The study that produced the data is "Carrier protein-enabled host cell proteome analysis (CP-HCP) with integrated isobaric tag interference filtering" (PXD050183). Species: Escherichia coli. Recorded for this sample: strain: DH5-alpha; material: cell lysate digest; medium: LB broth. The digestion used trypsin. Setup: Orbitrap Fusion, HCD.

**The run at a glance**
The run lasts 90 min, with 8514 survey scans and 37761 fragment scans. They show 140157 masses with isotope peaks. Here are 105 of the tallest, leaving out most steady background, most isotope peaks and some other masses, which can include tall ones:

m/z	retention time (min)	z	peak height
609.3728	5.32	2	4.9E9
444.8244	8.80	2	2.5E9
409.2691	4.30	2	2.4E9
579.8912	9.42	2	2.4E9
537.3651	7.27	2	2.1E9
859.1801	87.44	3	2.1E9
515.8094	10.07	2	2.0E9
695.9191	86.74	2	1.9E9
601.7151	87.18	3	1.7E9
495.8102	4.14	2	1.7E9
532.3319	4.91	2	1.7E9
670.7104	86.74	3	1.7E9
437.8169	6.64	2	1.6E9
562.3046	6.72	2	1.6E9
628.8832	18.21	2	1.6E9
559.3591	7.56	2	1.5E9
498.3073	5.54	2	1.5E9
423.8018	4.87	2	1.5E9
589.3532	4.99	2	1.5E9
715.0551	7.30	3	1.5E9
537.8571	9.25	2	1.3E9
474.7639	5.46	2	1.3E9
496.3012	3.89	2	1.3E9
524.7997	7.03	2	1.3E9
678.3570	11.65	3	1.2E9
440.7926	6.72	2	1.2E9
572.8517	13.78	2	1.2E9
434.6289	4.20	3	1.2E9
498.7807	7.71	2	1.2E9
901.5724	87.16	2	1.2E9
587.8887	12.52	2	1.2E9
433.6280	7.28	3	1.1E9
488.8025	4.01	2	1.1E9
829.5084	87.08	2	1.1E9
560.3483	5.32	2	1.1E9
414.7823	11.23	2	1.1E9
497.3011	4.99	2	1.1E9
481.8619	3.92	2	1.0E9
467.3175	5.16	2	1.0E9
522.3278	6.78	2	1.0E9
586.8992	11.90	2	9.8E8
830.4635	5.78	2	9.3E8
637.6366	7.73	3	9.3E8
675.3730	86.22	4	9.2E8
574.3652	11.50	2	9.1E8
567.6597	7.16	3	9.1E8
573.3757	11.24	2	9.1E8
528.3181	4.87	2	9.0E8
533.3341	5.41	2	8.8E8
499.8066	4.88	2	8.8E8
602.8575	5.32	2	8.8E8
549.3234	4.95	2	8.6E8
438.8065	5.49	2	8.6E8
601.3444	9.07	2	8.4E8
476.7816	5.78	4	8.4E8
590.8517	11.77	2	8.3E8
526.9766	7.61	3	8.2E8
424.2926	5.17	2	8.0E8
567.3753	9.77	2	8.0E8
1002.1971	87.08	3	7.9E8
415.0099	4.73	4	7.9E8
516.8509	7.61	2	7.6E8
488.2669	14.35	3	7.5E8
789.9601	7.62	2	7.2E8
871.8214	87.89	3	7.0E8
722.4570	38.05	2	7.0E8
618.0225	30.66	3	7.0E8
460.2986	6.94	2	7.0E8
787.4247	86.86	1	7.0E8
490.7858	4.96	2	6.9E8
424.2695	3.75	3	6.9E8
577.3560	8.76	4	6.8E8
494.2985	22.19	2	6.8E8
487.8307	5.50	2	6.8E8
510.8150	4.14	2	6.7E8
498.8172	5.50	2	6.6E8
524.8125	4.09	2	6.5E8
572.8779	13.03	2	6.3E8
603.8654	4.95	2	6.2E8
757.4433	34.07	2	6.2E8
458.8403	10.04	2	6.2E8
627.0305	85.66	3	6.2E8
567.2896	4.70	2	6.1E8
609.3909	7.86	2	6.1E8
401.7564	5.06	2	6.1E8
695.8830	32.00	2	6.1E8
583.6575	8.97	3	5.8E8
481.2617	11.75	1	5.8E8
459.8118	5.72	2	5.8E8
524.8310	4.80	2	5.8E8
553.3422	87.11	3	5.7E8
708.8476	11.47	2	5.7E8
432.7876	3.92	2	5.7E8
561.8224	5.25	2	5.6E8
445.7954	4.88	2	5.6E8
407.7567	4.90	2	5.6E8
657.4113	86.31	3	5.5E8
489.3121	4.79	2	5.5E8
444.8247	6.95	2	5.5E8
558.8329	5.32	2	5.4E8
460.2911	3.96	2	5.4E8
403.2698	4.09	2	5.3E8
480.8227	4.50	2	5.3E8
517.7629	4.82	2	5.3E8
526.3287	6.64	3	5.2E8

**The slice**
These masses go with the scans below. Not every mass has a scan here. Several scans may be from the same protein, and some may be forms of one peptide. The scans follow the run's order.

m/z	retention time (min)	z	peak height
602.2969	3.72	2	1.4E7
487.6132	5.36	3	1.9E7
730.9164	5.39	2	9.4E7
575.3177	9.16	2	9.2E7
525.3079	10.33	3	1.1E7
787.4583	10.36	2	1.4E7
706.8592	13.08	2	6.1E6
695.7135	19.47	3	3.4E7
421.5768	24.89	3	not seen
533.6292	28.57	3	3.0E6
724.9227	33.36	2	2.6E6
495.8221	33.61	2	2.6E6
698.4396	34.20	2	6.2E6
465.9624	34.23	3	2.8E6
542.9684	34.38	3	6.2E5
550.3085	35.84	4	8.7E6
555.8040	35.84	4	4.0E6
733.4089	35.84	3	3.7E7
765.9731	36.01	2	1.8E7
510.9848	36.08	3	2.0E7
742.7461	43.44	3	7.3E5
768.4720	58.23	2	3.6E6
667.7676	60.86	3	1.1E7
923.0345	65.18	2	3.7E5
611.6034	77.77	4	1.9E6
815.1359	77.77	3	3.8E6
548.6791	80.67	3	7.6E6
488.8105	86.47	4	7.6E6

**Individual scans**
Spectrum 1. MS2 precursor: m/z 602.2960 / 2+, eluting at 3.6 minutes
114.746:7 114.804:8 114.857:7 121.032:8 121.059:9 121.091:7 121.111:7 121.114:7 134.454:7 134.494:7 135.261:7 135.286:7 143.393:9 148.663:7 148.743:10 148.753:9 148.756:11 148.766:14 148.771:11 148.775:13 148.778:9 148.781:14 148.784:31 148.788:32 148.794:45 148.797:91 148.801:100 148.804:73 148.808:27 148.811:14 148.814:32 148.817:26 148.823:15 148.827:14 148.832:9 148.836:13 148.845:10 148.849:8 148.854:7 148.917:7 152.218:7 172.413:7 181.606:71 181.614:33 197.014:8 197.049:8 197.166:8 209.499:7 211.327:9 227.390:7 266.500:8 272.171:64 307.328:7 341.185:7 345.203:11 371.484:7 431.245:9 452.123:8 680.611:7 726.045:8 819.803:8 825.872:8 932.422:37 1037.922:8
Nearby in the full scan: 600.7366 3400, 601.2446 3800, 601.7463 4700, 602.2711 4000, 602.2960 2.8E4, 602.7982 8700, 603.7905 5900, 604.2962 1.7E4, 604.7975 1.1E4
Ion assignments: no assignments
Leading candidate: unidentified

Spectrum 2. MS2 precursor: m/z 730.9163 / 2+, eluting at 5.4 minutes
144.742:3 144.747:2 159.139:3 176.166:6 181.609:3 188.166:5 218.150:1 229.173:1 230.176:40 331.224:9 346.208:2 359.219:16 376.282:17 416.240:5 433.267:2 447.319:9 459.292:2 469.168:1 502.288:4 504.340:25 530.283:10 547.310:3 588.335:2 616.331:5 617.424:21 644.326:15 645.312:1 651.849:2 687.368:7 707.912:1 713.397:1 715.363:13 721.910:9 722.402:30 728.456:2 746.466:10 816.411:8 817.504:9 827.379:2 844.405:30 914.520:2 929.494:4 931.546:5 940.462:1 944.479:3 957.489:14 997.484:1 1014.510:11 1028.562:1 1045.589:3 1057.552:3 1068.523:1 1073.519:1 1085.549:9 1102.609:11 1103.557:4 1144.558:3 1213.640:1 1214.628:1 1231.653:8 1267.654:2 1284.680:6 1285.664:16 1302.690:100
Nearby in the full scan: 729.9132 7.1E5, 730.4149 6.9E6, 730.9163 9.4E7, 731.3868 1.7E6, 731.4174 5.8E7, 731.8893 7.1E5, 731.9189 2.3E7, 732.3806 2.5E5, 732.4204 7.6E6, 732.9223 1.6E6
Ion assignments: a1 at 331.224; b1 at 359.219; y1 at 376.282; b2 at 416.240; y2 at 447.319; a3 at 502.288; y3 at 504.340; b3 at 530.283; a4 at 616.331; y4 at 617.424; b4 at 644.326; a5 at 687.368; b5 at 715.363; precursor-H2O^2+ at 721.910; precursor-NH3^2+ at 722.402; y5-H2O at 728.456; y5 at 746.466; a6 at 816.411; y6 at 817.504; b6-NH3 at 827.379; b6 at 844.405; y7-NH3 at 914.520; a7 at 929.494; y7 at 931.546; b7-NH3 at 940.462; b7 at 957.489; b8-NH3 at 997.484; b8 at 1014.510; y8-NH3 at 1028.562; y8 at 1045.589; a9 at 1057.552; b9-NH3 at 1068.523; b9 at 1085.549; y9 at 1102.609
Leading candidate: [TMT6plex]-EGNNAELGAK[TMT6plex] (confidence 99%)

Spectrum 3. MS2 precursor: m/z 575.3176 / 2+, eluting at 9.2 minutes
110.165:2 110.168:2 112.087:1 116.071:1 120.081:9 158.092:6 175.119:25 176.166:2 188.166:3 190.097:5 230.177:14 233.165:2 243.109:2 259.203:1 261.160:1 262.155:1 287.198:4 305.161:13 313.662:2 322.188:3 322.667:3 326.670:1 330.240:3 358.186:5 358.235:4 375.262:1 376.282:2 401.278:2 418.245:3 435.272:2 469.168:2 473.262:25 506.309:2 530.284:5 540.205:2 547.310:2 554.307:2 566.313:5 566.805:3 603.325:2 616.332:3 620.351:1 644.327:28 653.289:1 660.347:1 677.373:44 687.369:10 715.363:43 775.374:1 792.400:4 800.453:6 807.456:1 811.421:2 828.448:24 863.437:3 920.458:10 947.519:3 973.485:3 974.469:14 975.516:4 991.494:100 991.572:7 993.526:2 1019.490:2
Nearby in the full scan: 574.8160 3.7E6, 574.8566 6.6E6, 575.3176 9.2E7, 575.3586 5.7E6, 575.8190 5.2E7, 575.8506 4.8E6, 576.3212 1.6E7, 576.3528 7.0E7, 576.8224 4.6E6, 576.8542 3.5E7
Ion assignments: imm R-NH3 at 112.087; imm F at 120.081; y1-NH3 at 158.092; y1 at 175.119; internal LF-CO at 233.165; internal GNA at 243.109; internal LF at 261.160; y2-NH3 at 305.161; y2 at 322.188; y3-NH3 at 418.245; y3 at 435.272; y4 at 506.309; precursor-H2O^2+ at 566.313; precursor-NH3^2+ at 566.805; y5-NH3 at 603.325; y5 at 620.351; b5 at 644.327; y6-NH3 at 660.347; y6 at 677.373; b6 at 715.363; y7-NH3 at 775.374; y7 at 792.400; b7-NH3 at 811.421; b7 at 828.448; y8 at 863.437; a8 at 947.519; b8 at 975.516
Leading candidate: [TMT6plex]-GADGNALFR (confidence 99%)

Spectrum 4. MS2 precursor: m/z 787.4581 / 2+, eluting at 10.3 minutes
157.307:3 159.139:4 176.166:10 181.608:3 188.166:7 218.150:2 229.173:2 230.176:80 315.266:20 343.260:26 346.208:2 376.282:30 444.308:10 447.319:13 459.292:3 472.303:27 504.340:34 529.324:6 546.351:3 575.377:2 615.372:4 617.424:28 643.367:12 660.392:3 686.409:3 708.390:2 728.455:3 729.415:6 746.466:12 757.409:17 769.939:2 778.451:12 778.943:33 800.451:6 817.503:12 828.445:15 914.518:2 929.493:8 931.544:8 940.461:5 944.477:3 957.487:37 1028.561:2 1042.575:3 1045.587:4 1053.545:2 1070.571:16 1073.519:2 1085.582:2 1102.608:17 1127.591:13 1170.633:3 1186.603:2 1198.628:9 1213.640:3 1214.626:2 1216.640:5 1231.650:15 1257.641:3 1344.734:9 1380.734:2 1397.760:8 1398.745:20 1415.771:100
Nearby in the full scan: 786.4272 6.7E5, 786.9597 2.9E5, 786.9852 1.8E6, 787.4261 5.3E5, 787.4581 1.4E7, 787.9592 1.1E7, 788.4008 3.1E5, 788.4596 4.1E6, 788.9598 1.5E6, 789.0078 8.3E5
Against scan 2, the neutral mass is about 113.08 Da heavier. The peaks in common include that scan's y2, y3, y4, y5, y6, y7, y8 and y9. Shifted by that mass: that scan's b1 to 472.303 (b2 here), b2 to 529.324 (b3 here), b3 to 643.367 (b4 here), b4 to 757.409 (b5 here), b5 to 828.445 (b6 here).
Ion assignments: a1 at 315.266; b1 at 343.260; y1 at 376.282; a2 at 444.308; y2 at 447.319; b2 at 472.303; y3 at 504.340; b3 at 529.324; a4 at 615.372; y4 at 617.424; b4 at 643.367; y5-H2O at 728.455; a5 at 729.415; y5 at 746.466; b5 at 757.409; precursor-H2O^2+ at 778.451; precursor-NH3^2+ at 778.943; a6 at 800.451; y6 at 817.503; b6 at 828.445; y7-NH3 at 914.518; a7 at 929.493; y7 at 931.544; b7-NH3 at 940.461; b7 at 957.487; y8-NH3 at 1028.561; a8 at 1042.575; y8 at 1045.587; b8-NH3 at 1053.545; b8 at 1070.571; y9-NH3 at 1085.582; y9 at 1102.608; b9 at 1127.591; a10 at 1170.633; b10 at 1198.628; y10-H2O at 1213.640; y10-NH3 at 1214.626; y10 at 1231.650
Leading candidate: [TMT6plex]-LEGNNAELGAK[TMT6plex] (confidence 99%)

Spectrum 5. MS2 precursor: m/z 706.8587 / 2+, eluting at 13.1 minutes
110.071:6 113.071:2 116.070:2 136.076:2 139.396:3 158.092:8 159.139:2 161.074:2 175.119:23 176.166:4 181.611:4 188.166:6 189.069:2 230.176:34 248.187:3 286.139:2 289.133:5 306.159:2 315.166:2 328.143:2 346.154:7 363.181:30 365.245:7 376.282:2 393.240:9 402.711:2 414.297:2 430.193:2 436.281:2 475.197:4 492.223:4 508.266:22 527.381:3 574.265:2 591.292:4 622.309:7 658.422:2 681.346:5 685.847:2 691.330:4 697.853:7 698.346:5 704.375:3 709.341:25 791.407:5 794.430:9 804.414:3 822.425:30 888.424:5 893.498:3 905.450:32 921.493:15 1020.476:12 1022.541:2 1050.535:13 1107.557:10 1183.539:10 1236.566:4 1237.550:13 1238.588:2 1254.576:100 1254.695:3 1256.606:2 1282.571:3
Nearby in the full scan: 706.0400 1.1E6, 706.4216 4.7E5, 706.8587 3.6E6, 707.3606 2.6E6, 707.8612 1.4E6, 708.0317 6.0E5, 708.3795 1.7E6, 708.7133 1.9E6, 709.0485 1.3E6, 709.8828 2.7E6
Ion assignments: imm Y at 136.076; y1-NH3 at 158.092; internal GM-CO at 161.074; y1 at 175.119; internal GM at 189.069; internal VEG at 286.139; y2-NH3 at 289.133; y2 at 306.159; internal NSL at 315.166; y3-NH3 at 346.154; y3 at 363.181; internal DNSL at 430.193; y4-NH3 at 475.197; y4 at 492.223; b2 at 508.266; y5-NH3 at 574.265; y5 at 591.292; b3 at 622.309; b4-H2O at 691.330; precursor-H2O^2+ at 697.853; precursor-NH3^2+ at 698.346; y6 at 704.375; b4 at 709.341; y7 at 791.407; b5-H2O at 804.414; b5 at 822.425; y8-NH3 at 888.424; a6 at 893.498; y8 at 905.450; b6 at 921.493; y9 at 1020.476; a7 at 1022.541; b7 at 1050.535; b8 at 1107.557; b9 at 1238.588
Leading candidate: [TMT6plex]-YDNSLVEGMR (confidence 99%)

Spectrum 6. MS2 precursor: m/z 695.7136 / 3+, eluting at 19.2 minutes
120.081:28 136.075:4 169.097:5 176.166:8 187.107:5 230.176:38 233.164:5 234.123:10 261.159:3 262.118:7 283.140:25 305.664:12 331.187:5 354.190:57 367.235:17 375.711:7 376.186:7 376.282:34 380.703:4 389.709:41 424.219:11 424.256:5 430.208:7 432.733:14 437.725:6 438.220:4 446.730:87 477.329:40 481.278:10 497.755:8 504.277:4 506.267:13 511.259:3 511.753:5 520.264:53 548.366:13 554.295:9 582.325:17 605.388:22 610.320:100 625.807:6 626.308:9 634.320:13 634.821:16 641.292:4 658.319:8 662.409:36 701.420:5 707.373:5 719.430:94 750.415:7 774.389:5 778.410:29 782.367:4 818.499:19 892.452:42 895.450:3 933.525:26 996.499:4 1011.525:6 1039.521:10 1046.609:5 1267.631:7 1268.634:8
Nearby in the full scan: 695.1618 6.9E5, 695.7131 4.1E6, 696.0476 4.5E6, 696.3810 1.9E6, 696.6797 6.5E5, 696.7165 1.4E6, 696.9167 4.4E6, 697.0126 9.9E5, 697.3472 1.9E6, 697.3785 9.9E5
Ion assignments: imm F at 120.081; internal PA at 169.097; internal FL-CO at 233.164; internal NF-CO at 234.123; internal FL at 261.159; internal NF at 262.118; internal PAN at 283.140; b4^2+ at 305.664; b5^2+ at 354.190; b1 at 367.235; y1 at 376.282; b6-H2O^2+ at 380.703; b6^2+ at 389.709; b2 at 424.256; b7-H2O^2+ at 437.725; b7-NH3^2+ at 438.220; b7^2+ at 446.730; y2 at 477.329; b3 at 481.278; b8-H2O^2+ at 511.259; b8-NH3^2+ at 511.753; b8^2+ at 520.264; y3 at 548.366; a4 at 582.325; y4 at 605.388; b4 at 610.320; b10-NH3^2+ at 625.807; b10-NH3^2+ isotope at 626.308; b10^2+ at 634.320; b10^2+ isotope at 634.821; y5 at 662.409; y6-H2O at 701.420; b5 at 707.373; y6 at 719.430; a6 at 750.415; b6 at 778.410; y7 at 818.499; b7 at 892.452; y8 at 933.525; a8 at 1011.525; b8 at 1039.521; y9 at 1046.609; b10 at 1267.631; b10 isotope at 1268.634
Leading candidate: [TMT6plex]-HGGEPANFLDVGGGATK[TMT6plex] (confidence 99%)

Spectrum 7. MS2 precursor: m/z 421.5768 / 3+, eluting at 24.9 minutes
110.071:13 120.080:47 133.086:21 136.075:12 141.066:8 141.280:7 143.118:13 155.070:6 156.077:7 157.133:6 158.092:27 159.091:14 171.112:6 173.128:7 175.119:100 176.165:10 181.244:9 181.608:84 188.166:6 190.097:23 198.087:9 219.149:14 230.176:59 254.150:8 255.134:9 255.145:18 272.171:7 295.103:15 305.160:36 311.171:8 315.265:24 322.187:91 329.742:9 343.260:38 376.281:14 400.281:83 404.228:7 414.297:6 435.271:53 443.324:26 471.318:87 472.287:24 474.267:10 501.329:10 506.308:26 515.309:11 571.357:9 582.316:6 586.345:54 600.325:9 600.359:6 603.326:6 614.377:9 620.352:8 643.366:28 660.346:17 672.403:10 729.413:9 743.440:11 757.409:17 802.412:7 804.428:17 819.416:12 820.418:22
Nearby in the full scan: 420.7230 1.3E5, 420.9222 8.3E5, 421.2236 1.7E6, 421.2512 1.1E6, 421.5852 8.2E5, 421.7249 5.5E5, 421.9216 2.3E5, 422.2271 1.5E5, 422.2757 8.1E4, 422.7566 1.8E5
Relative to scan 3, this peptide measures about 113.09 Da heavier. Recurring here: that scan's y1, y2, y3, y4 and y5. Shifted by that mass: that scan's b5 to 757.409 (b6 here).
Ion assignments: imm F at 120.080; y1-NH3 at 158.092; y1 at 175.119; y2-NH3 at 305.160; a1 at 315.265; y2 at 322.187; b1 at 343.260; b2 at 400.281; y3 at 435.271; a3 at 443.324; b3 at 471.318; y4 at 506.308; b4 at 586.345; y5-NH3 at 603.326; y5 at 620.352; b5 at 643.366; y6-NH3 at 660.346; a6 at 729.413; b6 at 757.409
Leading candidate: [TMT6plex]-LGADGNALFR (confidence 99%)

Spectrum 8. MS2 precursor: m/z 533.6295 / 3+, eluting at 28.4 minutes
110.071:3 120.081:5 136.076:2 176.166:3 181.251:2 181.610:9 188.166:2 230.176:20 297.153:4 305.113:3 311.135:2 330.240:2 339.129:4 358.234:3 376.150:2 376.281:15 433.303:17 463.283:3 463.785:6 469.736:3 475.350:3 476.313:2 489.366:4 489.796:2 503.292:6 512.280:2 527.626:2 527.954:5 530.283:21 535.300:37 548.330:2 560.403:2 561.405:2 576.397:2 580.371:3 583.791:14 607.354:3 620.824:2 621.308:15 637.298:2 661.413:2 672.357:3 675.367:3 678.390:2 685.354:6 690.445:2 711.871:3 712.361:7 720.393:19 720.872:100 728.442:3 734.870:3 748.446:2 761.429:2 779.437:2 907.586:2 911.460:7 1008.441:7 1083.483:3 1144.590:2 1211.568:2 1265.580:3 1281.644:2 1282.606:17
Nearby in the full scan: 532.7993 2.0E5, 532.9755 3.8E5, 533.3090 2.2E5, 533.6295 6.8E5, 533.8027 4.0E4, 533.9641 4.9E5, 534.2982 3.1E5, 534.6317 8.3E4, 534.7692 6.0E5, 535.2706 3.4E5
Ion assignments: no assignments
Leading candidate: unassigned

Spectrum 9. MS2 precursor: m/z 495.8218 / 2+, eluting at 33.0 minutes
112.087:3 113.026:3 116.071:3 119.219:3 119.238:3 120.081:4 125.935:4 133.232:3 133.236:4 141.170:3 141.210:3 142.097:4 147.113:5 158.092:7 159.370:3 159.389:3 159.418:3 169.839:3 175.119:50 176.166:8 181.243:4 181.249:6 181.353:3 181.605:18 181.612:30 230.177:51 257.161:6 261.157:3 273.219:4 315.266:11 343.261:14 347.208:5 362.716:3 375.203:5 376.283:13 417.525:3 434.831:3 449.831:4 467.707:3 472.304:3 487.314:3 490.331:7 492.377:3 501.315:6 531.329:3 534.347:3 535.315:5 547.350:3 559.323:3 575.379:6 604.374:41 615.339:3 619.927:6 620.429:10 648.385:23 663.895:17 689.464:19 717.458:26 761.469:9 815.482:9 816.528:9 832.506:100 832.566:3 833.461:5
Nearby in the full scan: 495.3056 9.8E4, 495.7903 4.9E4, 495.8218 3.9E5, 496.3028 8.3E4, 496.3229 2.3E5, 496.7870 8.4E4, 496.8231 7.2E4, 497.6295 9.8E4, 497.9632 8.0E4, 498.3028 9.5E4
Ion assignments: imm R-NH3 at 112.087; imm F at 120.081; y1-NH3 at 158.092; y1 at 175.119; y2-NH3 at 257.161; a1 at 315.266; b1 at 343.261; precursor-NH3^2+ at 487.314; b2 at 490.331; y5 at 501.315; b3 at 547.350; b4 at 604.374; y6 at 648.385; a5 at 689.464; b5 at 717.458; b6 at 816.528
Leading candidate: [TMT6plex]-IFGGIVR (confidence 99%)

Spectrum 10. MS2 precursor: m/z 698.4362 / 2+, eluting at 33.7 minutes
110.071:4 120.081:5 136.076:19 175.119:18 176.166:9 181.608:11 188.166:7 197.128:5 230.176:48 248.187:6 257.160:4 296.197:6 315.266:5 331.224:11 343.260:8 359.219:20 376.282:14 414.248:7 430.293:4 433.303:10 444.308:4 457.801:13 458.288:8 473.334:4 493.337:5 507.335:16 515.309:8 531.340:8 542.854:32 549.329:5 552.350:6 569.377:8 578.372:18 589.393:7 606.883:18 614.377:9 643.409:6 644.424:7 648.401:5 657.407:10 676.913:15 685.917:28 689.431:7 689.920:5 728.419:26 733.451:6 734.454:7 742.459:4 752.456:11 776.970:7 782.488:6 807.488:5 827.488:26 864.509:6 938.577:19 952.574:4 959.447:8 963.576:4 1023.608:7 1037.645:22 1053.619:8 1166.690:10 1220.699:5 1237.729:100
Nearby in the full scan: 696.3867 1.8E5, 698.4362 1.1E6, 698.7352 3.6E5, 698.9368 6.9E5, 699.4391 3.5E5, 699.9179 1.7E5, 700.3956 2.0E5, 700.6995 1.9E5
Ion assignments: y1 at 175.119; y2-NH3 at 257.160; internal VPV at 296.197; a1 at 331.224; b1 at 359.219; a2 at 430.293; b2 at 458.288; b3 at 515.309; y5-NH3 at 552.350; y5 at 569.377; b4 at 614.377; precursor-H2O^2+ at 689.431; precursor-NH3^2+ at 689.920; b5 at 728.419; y7 at 782.488; b6 at 827.488; y9 at 938.577; b8 at 1023.608; y10 at 1037.645
Leading candidate: [TMT6plex]-EVGVNVPVVVR (confidence 99%)

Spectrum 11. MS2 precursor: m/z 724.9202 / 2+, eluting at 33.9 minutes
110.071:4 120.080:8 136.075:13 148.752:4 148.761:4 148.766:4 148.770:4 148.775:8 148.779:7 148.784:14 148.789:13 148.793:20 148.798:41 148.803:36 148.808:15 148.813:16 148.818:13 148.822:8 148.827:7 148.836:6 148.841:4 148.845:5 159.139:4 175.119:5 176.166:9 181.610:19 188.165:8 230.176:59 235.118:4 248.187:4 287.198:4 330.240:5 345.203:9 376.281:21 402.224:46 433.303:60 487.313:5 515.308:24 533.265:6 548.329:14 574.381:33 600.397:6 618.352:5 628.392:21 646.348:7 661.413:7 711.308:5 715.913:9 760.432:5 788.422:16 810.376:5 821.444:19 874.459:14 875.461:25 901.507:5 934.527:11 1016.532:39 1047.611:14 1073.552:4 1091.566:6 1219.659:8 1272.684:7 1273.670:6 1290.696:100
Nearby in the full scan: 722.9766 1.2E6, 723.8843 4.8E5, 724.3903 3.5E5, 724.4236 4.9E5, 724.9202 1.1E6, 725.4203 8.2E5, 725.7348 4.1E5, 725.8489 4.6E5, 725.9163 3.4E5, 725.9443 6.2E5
Ion assignments: b1 at 287.198; y1 at 376.281; b2 at 402.224; y2 at 433.303; a3 at 487.313; b3 at 515.308; y3 at 548.329; a4 at 600.397; b4 at 628.392; y4 at 661.413; precursor-H2O^2+ at 715.913; a5 at 760.432; b5 at 788.422; y5 at 821.444; b6 at 901.507; y6 at 934.527; b7 at 1016.532; y7 at 1047.611; b8 at 1073.552
Leading candidate: [TMT6plex]-GDLIC[Carbamidomethyl]LDGK[TMT6plex] (confidence 99%)

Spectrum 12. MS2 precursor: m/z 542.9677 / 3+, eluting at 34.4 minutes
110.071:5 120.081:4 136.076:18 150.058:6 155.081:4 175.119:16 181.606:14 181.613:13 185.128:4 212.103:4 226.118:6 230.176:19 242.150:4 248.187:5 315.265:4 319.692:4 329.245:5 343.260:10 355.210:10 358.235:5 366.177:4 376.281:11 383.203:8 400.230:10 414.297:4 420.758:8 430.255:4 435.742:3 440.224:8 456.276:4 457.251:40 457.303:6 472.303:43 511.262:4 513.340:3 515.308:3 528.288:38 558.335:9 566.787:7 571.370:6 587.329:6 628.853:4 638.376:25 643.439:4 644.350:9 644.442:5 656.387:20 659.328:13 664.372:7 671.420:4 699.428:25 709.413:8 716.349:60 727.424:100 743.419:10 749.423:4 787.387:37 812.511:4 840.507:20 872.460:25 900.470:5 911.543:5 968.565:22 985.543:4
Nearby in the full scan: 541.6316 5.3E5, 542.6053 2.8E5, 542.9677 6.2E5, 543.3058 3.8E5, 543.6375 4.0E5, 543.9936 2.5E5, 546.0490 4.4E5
Ion assignments: internal GP at 155.081; y1 at 175.119; internal AL at 185.128; internal PQ at 226.118; internal LAG at 242.150; y3-NH3 at 383.203; y3 at 400.230; y4-NH3 at 440.224; y4 at 457.251; y5-NH3 at 511.262; y5 at 528.288; b4-H2O at 638.376; b4 at 656.387; y6 at 659.328; b5-H2O at 709.413; y7 at 716.349; b5 at 727.424; y8 at 787.387; a6 at 812.511; b6 at 840.507; y9 at 900.470; b7 at 911.543; b8 at 968.565
Leading candidate: [TMT6plex]-LEPSALAGMAGPQR (confidence 99%)

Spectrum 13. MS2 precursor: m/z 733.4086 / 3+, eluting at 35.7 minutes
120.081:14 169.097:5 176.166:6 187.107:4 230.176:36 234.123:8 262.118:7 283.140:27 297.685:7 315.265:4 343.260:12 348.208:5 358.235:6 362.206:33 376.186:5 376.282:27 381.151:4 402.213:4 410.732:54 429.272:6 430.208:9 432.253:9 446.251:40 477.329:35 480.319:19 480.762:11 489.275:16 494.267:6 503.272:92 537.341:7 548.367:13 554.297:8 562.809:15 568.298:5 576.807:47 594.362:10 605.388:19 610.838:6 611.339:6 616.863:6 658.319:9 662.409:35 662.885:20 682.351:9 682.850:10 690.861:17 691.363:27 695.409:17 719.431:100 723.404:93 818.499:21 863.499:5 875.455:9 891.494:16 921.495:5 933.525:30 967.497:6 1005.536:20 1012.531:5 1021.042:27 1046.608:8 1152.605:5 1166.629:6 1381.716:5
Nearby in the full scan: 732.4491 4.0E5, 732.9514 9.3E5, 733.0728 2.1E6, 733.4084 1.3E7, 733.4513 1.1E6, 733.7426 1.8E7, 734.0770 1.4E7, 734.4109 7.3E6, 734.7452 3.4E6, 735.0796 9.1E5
Against scan 6, this peptide measures about 113.09 Da heavier. The peaks in common include scan 6's y2, y3, y4, y5, y6, y7, y8 and y9. Shifted by that mass, divided by the ion's charge: scan 6's b1 to 480.319 (b2 here), b2 to 537.341 (b3 here), b3 to 594.362 (b4 here), b4 to 723.404 (b5 here), b4^2+ to 362.206 (b5^2+ here).
Ion assignments: imm F at 120.081; internal PA at 169.097; internal NF-CO at 234.123; internal NF at 262.118; internal PAN at 283.140; b4^2+ at 297.685; a1 at 315.265; b1 at 343.260; b5^2+ at 362.206; y1 at 376.282; b6^2+ at 410.732; b7^2+ at 446.251; y2 at 477.329; b2 at 480.319; b8-H2O^2+ at 494.267; b8^2+ at 503.272; b3 at 537.341; y3 at 548.367; b9-NH3^2+ at 568.298; b9^2+ at 576.807; b4 at 594.362; y4 at 605.388; y5 at 662.409; b11-NH3^2+ at 682.351; b11-NH3^2+ isotope at 682.850; b11^2+ at 690.861; b11^2+ isotope at 691.363; a5 at 695.409; y6 at 719.431; b5 at 723.404; y7 at 818.499; a7 at 863.499; b7 at 891.494; y8 at 933.525; b8 at 1005.536; y9 at 1046.608; b9 at 1152.605
Leading candidate: [TMT6plex]-LHGGEPANFLDVGGGATK[TMT6plex] (confidence 99%)

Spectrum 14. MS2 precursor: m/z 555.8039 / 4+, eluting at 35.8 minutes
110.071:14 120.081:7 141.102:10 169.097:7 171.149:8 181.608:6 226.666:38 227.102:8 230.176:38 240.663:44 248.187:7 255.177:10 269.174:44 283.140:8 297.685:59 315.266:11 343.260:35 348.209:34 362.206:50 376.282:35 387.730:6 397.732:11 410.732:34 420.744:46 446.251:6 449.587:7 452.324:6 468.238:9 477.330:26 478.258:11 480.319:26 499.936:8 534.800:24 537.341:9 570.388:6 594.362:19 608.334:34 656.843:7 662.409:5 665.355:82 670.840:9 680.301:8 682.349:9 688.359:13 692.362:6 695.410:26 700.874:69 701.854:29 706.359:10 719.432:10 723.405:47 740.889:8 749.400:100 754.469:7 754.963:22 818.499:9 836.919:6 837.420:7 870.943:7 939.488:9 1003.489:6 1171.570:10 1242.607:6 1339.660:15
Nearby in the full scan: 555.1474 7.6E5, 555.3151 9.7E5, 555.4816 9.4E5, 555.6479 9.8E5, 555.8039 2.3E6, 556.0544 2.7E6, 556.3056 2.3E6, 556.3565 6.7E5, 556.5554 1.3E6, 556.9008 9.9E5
Against scan 13, the neutral mass is about 21.98 Da heavier. Shared peaks include scan 13's b5^2+, b6^2+, b7^2+, y1, y2, y5, y6 and y7. Moved by the same mass, divided by the ion's charge: that scan's b11^2+ to 701.854.
Ion assignments: imm H at 110.071; imm F at 120.081; internal PA-CO at 141.102; internal PA at 169.097; internal EP at 227.102; b2^2+ at 240.663; b3^2+ at 269.174; internal PAN at 283.140; b4^2+ at 297.685; a1 at 315.266; b1 at 343.260; b5^2+ at 362.206; y1 at 376.282; b6^2+ at 410.732; b7^2+ at 446.251; a2 at 452.324; y2 at 477.330; y8^2+ at 478.258; b2 at 480.319; y9^2+ at 534.800; b3 at 537.341; b4 at 594.362; y10^2+ at 608.334; y11-NH3^2+ at 656.843; y5 at 662.409; y11^2+ at 665.355; y12-NH3^2+ at 692.362; a5 at 695.410; y12^2+ at 700.874; b11^2+ at 701.854; y6 at 719.432; b5 at 723.405; y13-NH3^2+ at 740.889; y13^2+ at 749.400; y7 at 818.499; b15^2+ at 836.919; b15^2+ isotope at 837.420; y16^2+ at 870.943; y17^2+ at 939.488
Leading candidate: [TMT6plex]-LHGGEPANFLDVGGGATK[TMT6plex] with a sodium ion in place of a proton (+21.982 Da); the site is not settled (confidence 90%)

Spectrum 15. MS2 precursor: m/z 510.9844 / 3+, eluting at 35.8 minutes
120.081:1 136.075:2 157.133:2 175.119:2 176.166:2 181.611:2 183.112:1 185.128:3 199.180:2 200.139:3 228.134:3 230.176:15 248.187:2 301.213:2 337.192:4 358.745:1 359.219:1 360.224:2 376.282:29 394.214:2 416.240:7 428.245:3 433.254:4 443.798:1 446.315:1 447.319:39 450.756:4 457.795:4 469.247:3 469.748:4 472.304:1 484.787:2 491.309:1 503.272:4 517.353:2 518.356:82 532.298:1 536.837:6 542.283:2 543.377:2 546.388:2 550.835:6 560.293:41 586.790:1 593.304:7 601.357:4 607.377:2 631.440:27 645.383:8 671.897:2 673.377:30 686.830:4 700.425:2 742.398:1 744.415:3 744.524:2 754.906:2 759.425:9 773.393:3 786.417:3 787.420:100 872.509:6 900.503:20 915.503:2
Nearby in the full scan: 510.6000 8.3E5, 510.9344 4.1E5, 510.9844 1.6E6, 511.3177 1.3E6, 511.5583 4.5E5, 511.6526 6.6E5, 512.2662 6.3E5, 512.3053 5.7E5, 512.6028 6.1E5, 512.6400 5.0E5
Ion assignments: b1 at 301.213; y1 at 376.282; b2 at 416.240; y2 at 447.319; b3 at 503.272; y3 at 518.356; a4 at 532.298; b4-H2O at 542.283; b4 at 560.293; y4 at 631.440; a5 at 645.383; b5 at 673.377; y5 at 744.524; a6 at 759.425; b6 at 787.420; a7 at 872.509; b7 at 900.503
Leading candidate: [TMT6plex]-ADSGLNIIAAK[TMT6plex] (confidence 99%)

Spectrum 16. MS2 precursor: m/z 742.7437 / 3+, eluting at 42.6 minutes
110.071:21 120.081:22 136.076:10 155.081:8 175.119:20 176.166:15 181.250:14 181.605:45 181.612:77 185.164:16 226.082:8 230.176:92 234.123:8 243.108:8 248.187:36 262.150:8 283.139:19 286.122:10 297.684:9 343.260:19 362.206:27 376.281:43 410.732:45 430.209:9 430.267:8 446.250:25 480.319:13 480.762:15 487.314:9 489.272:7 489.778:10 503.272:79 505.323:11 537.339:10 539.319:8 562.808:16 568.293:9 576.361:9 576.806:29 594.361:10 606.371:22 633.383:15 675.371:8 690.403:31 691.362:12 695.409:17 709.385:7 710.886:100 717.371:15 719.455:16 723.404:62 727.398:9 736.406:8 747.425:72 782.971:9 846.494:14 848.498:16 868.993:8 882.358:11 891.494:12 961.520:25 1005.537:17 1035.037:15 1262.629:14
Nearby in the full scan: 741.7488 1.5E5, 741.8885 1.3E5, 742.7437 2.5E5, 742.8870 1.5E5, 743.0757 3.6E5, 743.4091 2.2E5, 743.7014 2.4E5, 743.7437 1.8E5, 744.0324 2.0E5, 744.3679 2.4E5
Against scan 13, the neutral mass is about 28.01 Da heavier. Recurring here: scan 13's b5^2+, b6^2+, b7, b7^2+, b8, b8^2+, b9^2+ and y1. Moved by the same mass: scan 13's y2 to 505.323, y3 to 576.361, y4 to 633.383, y5 to 690.403, y6 to 747.425.
Ion assignments: imm H at 110.071; imm F at 120.081; b4^2+ at 297.684; b1 at 343.260; b5^2+ at 362.206; y1 at 376.281; b6^2+ at 410.732; internal PANF at 430.209; b7^2+ at 446.250; b2 at 480.319; y2-H2O at 487.314; b8^2+ at 503.272; y2 at 505.323; b3 at 537.339; b9-NH3^2+ at 568.293; y3 at 576.361; b9^2+ at 576.806; b4 at 594.361; y4 at 633.383; y5 at 690.403; a5 at 695.409; b5 at 723.404; y6 at 747.425; y7 at 846.494; b7 at 891.494; y8 at 961.520; b8 at 1005.537
Leading candidate: [TMT6plex]-LHGGEPANFLDVGGGAT[Formyl]K[TMT6plex] (confidence 90%)

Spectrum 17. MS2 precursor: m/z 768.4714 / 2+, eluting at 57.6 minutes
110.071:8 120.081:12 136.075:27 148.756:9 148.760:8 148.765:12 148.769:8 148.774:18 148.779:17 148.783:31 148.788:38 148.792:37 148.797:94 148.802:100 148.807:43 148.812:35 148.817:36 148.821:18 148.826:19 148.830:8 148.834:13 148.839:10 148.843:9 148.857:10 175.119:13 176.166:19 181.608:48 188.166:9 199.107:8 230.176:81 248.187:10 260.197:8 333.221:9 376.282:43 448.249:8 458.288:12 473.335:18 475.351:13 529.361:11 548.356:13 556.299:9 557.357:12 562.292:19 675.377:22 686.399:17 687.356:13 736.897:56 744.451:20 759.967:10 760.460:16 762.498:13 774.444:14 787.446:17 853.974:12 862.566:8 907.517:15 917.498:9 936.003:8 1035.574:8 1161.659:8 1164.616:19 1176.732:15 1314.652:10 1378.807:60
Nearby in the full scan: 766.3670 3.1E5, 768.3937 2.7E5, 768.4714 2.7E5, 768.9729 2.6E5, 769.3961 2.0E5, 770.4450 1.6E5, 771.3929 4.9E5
Ion assignments: a1 at 333.221; y1 at 376.282; b2 at 448.249; y2 at 475.351; b3 at 562.292; b4 at 675.377; precursor-NH3^2+ at 759.967; y5 at 762.498; b5 at 774.444
Leading candidate: [TMT6plex]-MSNLVTSVVK[TMT6plex] (confidence 90%)

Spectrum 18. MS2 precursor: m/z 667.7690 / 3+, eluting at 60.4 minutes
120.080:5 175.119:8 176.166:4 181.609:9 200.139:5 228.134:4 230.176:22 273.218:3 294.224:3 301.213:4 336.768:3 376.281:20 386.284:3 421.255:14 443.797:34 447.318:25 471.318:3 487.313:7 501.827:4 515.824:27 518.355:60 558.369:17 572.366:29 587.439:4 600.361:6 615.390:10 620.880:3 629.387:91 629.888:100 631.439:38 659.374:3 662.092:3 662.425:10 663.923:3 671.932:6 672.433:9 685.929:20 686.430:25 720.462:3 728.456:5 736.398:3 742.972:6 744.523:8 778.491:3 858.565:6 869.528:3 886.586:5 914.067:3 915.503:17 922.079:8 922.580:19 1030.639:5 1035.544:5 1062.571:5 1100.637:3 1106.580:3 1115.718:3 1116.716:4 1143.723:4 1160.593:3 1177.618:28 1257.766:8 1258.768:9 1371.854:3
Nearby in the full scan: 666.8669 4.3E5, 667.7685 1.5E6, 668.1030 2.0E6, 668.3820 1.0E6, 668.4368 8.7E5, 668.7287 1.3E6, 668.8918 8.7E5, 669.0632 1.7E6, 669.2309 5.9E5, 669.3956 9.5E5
Against scan 15, this peptide measures about 470.35 Da heavier. Recurring here: that scan's y1, y2, y3, y4 and y5. Shifted by that mass: scan 15's b2 to 886.586 (b4 here), b4 to 1030.639 (b6 here), b5 to 1143.723 (b7 here), b6 to 1257.766 (b8 here).
Ion assignments: b1^2+ at 294.224; y1 at 376.281; b3^2+ at 386.284; b4^2+ at 443.797; y2 at 447.318; b5^2+ at 487.313; b6^2+ at 515.824; y3 at 518.355; b7^2+ at 572.366; b1 at 587.439; b8-NH3^2+ at 620.880; b8^2+ at 629.387; b8^2+ isotope at 629.888; y4 at 631.439; precursor-NH3^3+ at 662.092; b9^2+ at 685.929; b9^2+ isotope at 686.430; y5 at 744.523; y6 at 858.565; b4 at 886.586; b6 at 1030.639; y9 at 1115.718; y9 isotope at 1116.716; b7 at 1143.723; b8 at 1257.766; b8 isotope at 1258.768
Leading candidate: [TMT6plex]-K[TMT6plex]LADSGLNIIAAK[TMT6plex] (confidence 99%)

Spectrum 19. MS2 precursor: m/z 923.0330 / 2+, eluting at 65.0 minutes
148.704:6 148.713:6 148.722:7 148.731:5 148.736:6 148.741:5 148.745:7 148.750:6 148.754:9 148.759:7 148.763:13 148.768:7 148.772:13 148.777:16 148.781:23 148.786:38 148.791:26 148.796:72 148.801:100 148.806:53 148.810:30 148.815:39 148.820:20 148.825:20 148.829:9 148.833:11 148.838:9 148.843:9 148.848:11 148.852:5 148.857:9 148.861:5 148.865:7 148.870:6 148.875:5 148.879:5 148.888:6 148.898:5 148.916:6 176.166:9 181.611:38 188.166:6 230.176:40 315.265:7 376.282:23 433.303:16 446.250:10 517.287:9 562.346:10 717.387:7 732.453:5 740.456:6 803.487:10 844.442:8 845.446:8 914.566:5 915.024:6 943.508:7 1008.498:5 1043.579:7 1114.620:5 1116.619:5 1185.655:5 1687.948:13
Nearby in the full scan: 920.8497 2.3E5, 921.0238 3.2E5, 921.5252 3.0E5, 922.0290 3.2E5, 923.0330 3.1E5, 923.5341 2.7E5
Ion assignments: y1 at 376.282; y2 at 433.303; b2 at 446.250; b3 at 517.287; y3 at 562.346; y5 at 732.453; y6 at 803.487; b6 at 844.442; b7 at 943.508
Leading candidate: [TMT6plex]-TDAAQQVVAAVEGK[TMT6plex] (confidence 90%)

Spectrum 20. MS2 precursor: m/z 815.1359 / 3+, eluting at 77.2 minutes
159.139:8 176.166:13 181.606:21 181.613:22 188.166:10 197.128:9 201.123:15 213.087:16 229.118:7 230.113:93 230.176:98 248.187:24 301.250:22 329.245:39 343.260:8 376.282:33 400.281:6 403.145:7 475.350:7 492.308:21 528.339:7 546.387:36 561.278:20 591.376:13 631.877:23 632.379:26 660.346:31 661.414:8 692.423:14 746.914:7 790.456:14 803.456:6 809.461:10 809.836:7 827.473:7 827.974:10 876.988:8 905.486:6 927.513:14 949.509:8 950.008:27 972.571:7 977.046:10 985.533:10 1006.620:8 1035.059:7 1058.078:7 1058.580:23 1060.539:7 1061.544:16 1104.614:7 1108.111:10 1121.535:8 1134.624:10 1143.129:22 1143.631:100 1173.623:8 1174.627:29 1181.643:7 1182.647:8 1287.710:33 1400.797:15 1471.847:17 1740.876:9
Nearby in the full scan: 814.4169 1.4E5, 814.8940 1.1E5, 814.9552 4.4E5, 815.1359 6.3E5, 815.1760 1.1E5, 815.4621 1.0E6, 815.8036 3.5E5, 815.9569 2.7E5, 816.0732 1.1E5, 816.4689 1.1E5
Ion assignments: a1 at 301.250; b1 at 329.245; y1 at 376.282; y2 at 475.350; b2 at 492.308; y3 at 546.387; b3 at 591.376; y7^2+ at 631.877; y7^2+ isotope at 632.379; y4 at 661.414; b4 at 692.423; y5 at 790.456; precursor-NH3^3+ at 809.461; b10^2+ at 827.473; b10^2+ isotope at 827.974; y6 at 905.486; b12^2+ at 949.509; y14^2+ at 1058.078; b8 at 1181.643; b8 isotope at 1182.647
Leading candidate: [TMT6plex]-VYVTFLNDK[TMT6plex]DEDAVK[TMT6plex] (confidence 99%)

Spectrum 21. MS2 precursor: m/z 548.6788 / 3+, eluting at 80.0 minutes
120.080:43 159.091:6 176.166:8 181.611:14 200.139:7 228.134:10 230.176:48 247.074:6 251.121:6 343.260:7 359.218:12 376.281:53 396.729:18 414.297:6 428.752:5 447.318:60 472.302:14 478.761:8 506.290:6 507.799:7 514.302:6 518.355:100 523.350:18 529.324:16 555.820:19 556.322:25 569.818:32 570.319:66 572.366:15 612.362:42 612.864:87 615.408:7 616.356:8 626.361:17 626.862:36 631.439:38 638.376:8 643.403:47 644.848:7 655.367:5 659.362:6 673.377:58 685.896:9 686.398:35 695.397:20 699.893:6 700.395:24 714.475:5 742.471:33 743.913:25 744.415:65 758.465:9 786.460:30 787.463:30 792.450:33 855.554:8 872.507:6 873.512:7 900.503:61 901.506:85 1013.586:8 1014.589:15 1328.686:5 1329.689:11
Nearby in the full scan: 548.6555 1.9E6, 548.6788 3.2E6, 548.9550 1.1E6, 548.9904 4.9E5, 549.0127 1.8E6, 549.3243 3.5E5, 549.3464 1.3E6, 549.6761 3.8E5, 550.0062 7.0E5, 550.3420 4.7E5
Compared with scan 15, the neutral mass is about 113.08 Da heavier. Recurring here: scan 15's y1, y2, y3 and y4. Moved by the same mass: scan 15's b1 to 414.297 (b2 here), b2 to 529.324 (b3 here), b3 to 616.356 (b4 here), b4 to 673.377 (b5 here), b5 to 786.460 (b6 here).
Ion assignments: b1 at 343.260; y1 at 376.281; b2 at 414.297; y2 at 447.318; y3 at 518.355; b3 at 529.324; b4 at 616.356; y4 at 631.439; b5-H2O at 655.367; b5 at 673.377; a6 at 758.465; b6 at 786.460; b6 isotope at 787.463; a7 at 872.507; b7 at 900.503; b8 at 1013.586
Leading candidate: [TMT6plex]-LADSGLNIIAAK[TMT6plex] (confidence 99%)

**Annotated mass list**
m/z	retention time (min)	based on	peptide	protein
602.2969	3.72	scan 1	unknown	-
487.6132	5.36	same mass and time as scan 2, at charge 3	[TMT6plex]-EGNNAELGAK[TMT6plex]	sucC
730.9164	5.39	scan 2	[TMT6plex]-EGNNAELGAK[TMT6plex]	sucC
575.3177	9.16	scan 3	[TMT6plex]-GADGNALFR	sucC
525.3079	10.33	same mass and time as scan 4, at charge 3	[TMT6plex]-LEGNNAELGAK[TMT6plex]	sucC
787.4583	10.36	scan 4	[TMT6plex]-LEGNNAELGAK[TMT6plex]	sucC
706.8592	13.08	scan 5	[TMT6plex]-YDNSLVEGMR	rbfA
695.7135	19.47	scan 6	[TMT6plex]-HGGEPANFLDVGGGATK[TMT6plex]	sucC
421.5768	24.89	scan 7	[TMT6plex]-LGADGNALFR	sucC
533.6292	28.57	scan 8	unknown	-
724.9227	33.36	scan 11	[TMT6plex]-GDLIC[Carbamidomethyl]LDGK[TMT6plex]	sucC
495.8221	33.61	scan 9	[TMT6plex]-IFGGIVR	sucC
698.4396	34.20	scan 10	[TMT6plex]-EVGVNVPVVVR	sucC
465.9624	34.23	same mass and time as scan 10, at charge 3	[TMT6plex]-EVGVNVPVVVR	sucC
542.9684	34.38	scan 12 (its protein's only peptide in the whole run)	[TMT6plex]-LEPSALAGMAGPQR	dsdA (rests on one peptide)
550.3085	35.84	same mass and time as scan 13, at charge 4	[TMT6plex]-LHGGEPANFLDVGGGATK[TMT6plex]	sucC
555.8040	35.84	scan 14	[TMT6plex]-LHGGEPANFLDVGGGATK[TMT6plex] plus a sodium ion in place of a proton (+21.982 Da), site not determined	sucC
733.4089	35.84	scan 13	[TMT6plex]-LHGGEPANFLDVGGGATK[TMT6plex]	sucC
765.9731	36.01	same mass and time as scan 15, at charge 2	[TMT6plex]-ADSGLNIIAAK[TMT6plex]	sucC
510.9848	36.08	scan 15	[TMT6plex]-ADSGLNIIAAK[TMT6plex]	sucC
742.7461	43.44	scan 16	[TMT6plex]-LHGGEPANFLDVGGGAT[Formyl]K[TMT6plex]	sucC
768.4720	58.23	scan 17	[TMT6plex]-MSNLVTSVVK[TMT6plex]	rbfA
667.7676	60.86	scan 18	[TMT6plex]-K[TMT6plex]LADSGLNIIAAK[TMT6plex]	sucC
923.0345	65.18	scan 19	[TMT6plex]-TDAAQQVVAAVEGK[TMT6plex]	sucC
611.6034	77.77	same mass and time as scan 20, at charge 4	[TMT6plex]-VYVTFLNDK[TMT6plex]DEDAVK[TMT6plex]	rbfA
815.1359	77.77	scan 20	[TMT6plex]-VYVTFLNDK[TMT6plex]DEDAVK[TMT6plex]	rbfA
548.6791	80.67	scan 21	[TMT6plex]-LADSGLNIIAAK[TMT6plex]	sucC
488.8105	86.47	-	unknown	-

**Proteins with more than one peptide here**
- Scans 2, 3, 4, 6, 7, 9, 10, 11, 13, 14, 15, 16, 18, 19 and 21: 13 peptides of Succinate--CoA ligase [ADP-forming] subunit beta (sucC, P0A838). These scans cover residues 207-225, 278-295, 318-324, 338-372 and 375-388 of its 388 residues.
- Scans 5, 17 and 20: 3 peptides of Ribosome-binding factor A (rbfA, P0A7G4). These scans cover residues 52-66 and 99-118 of its 133 residues.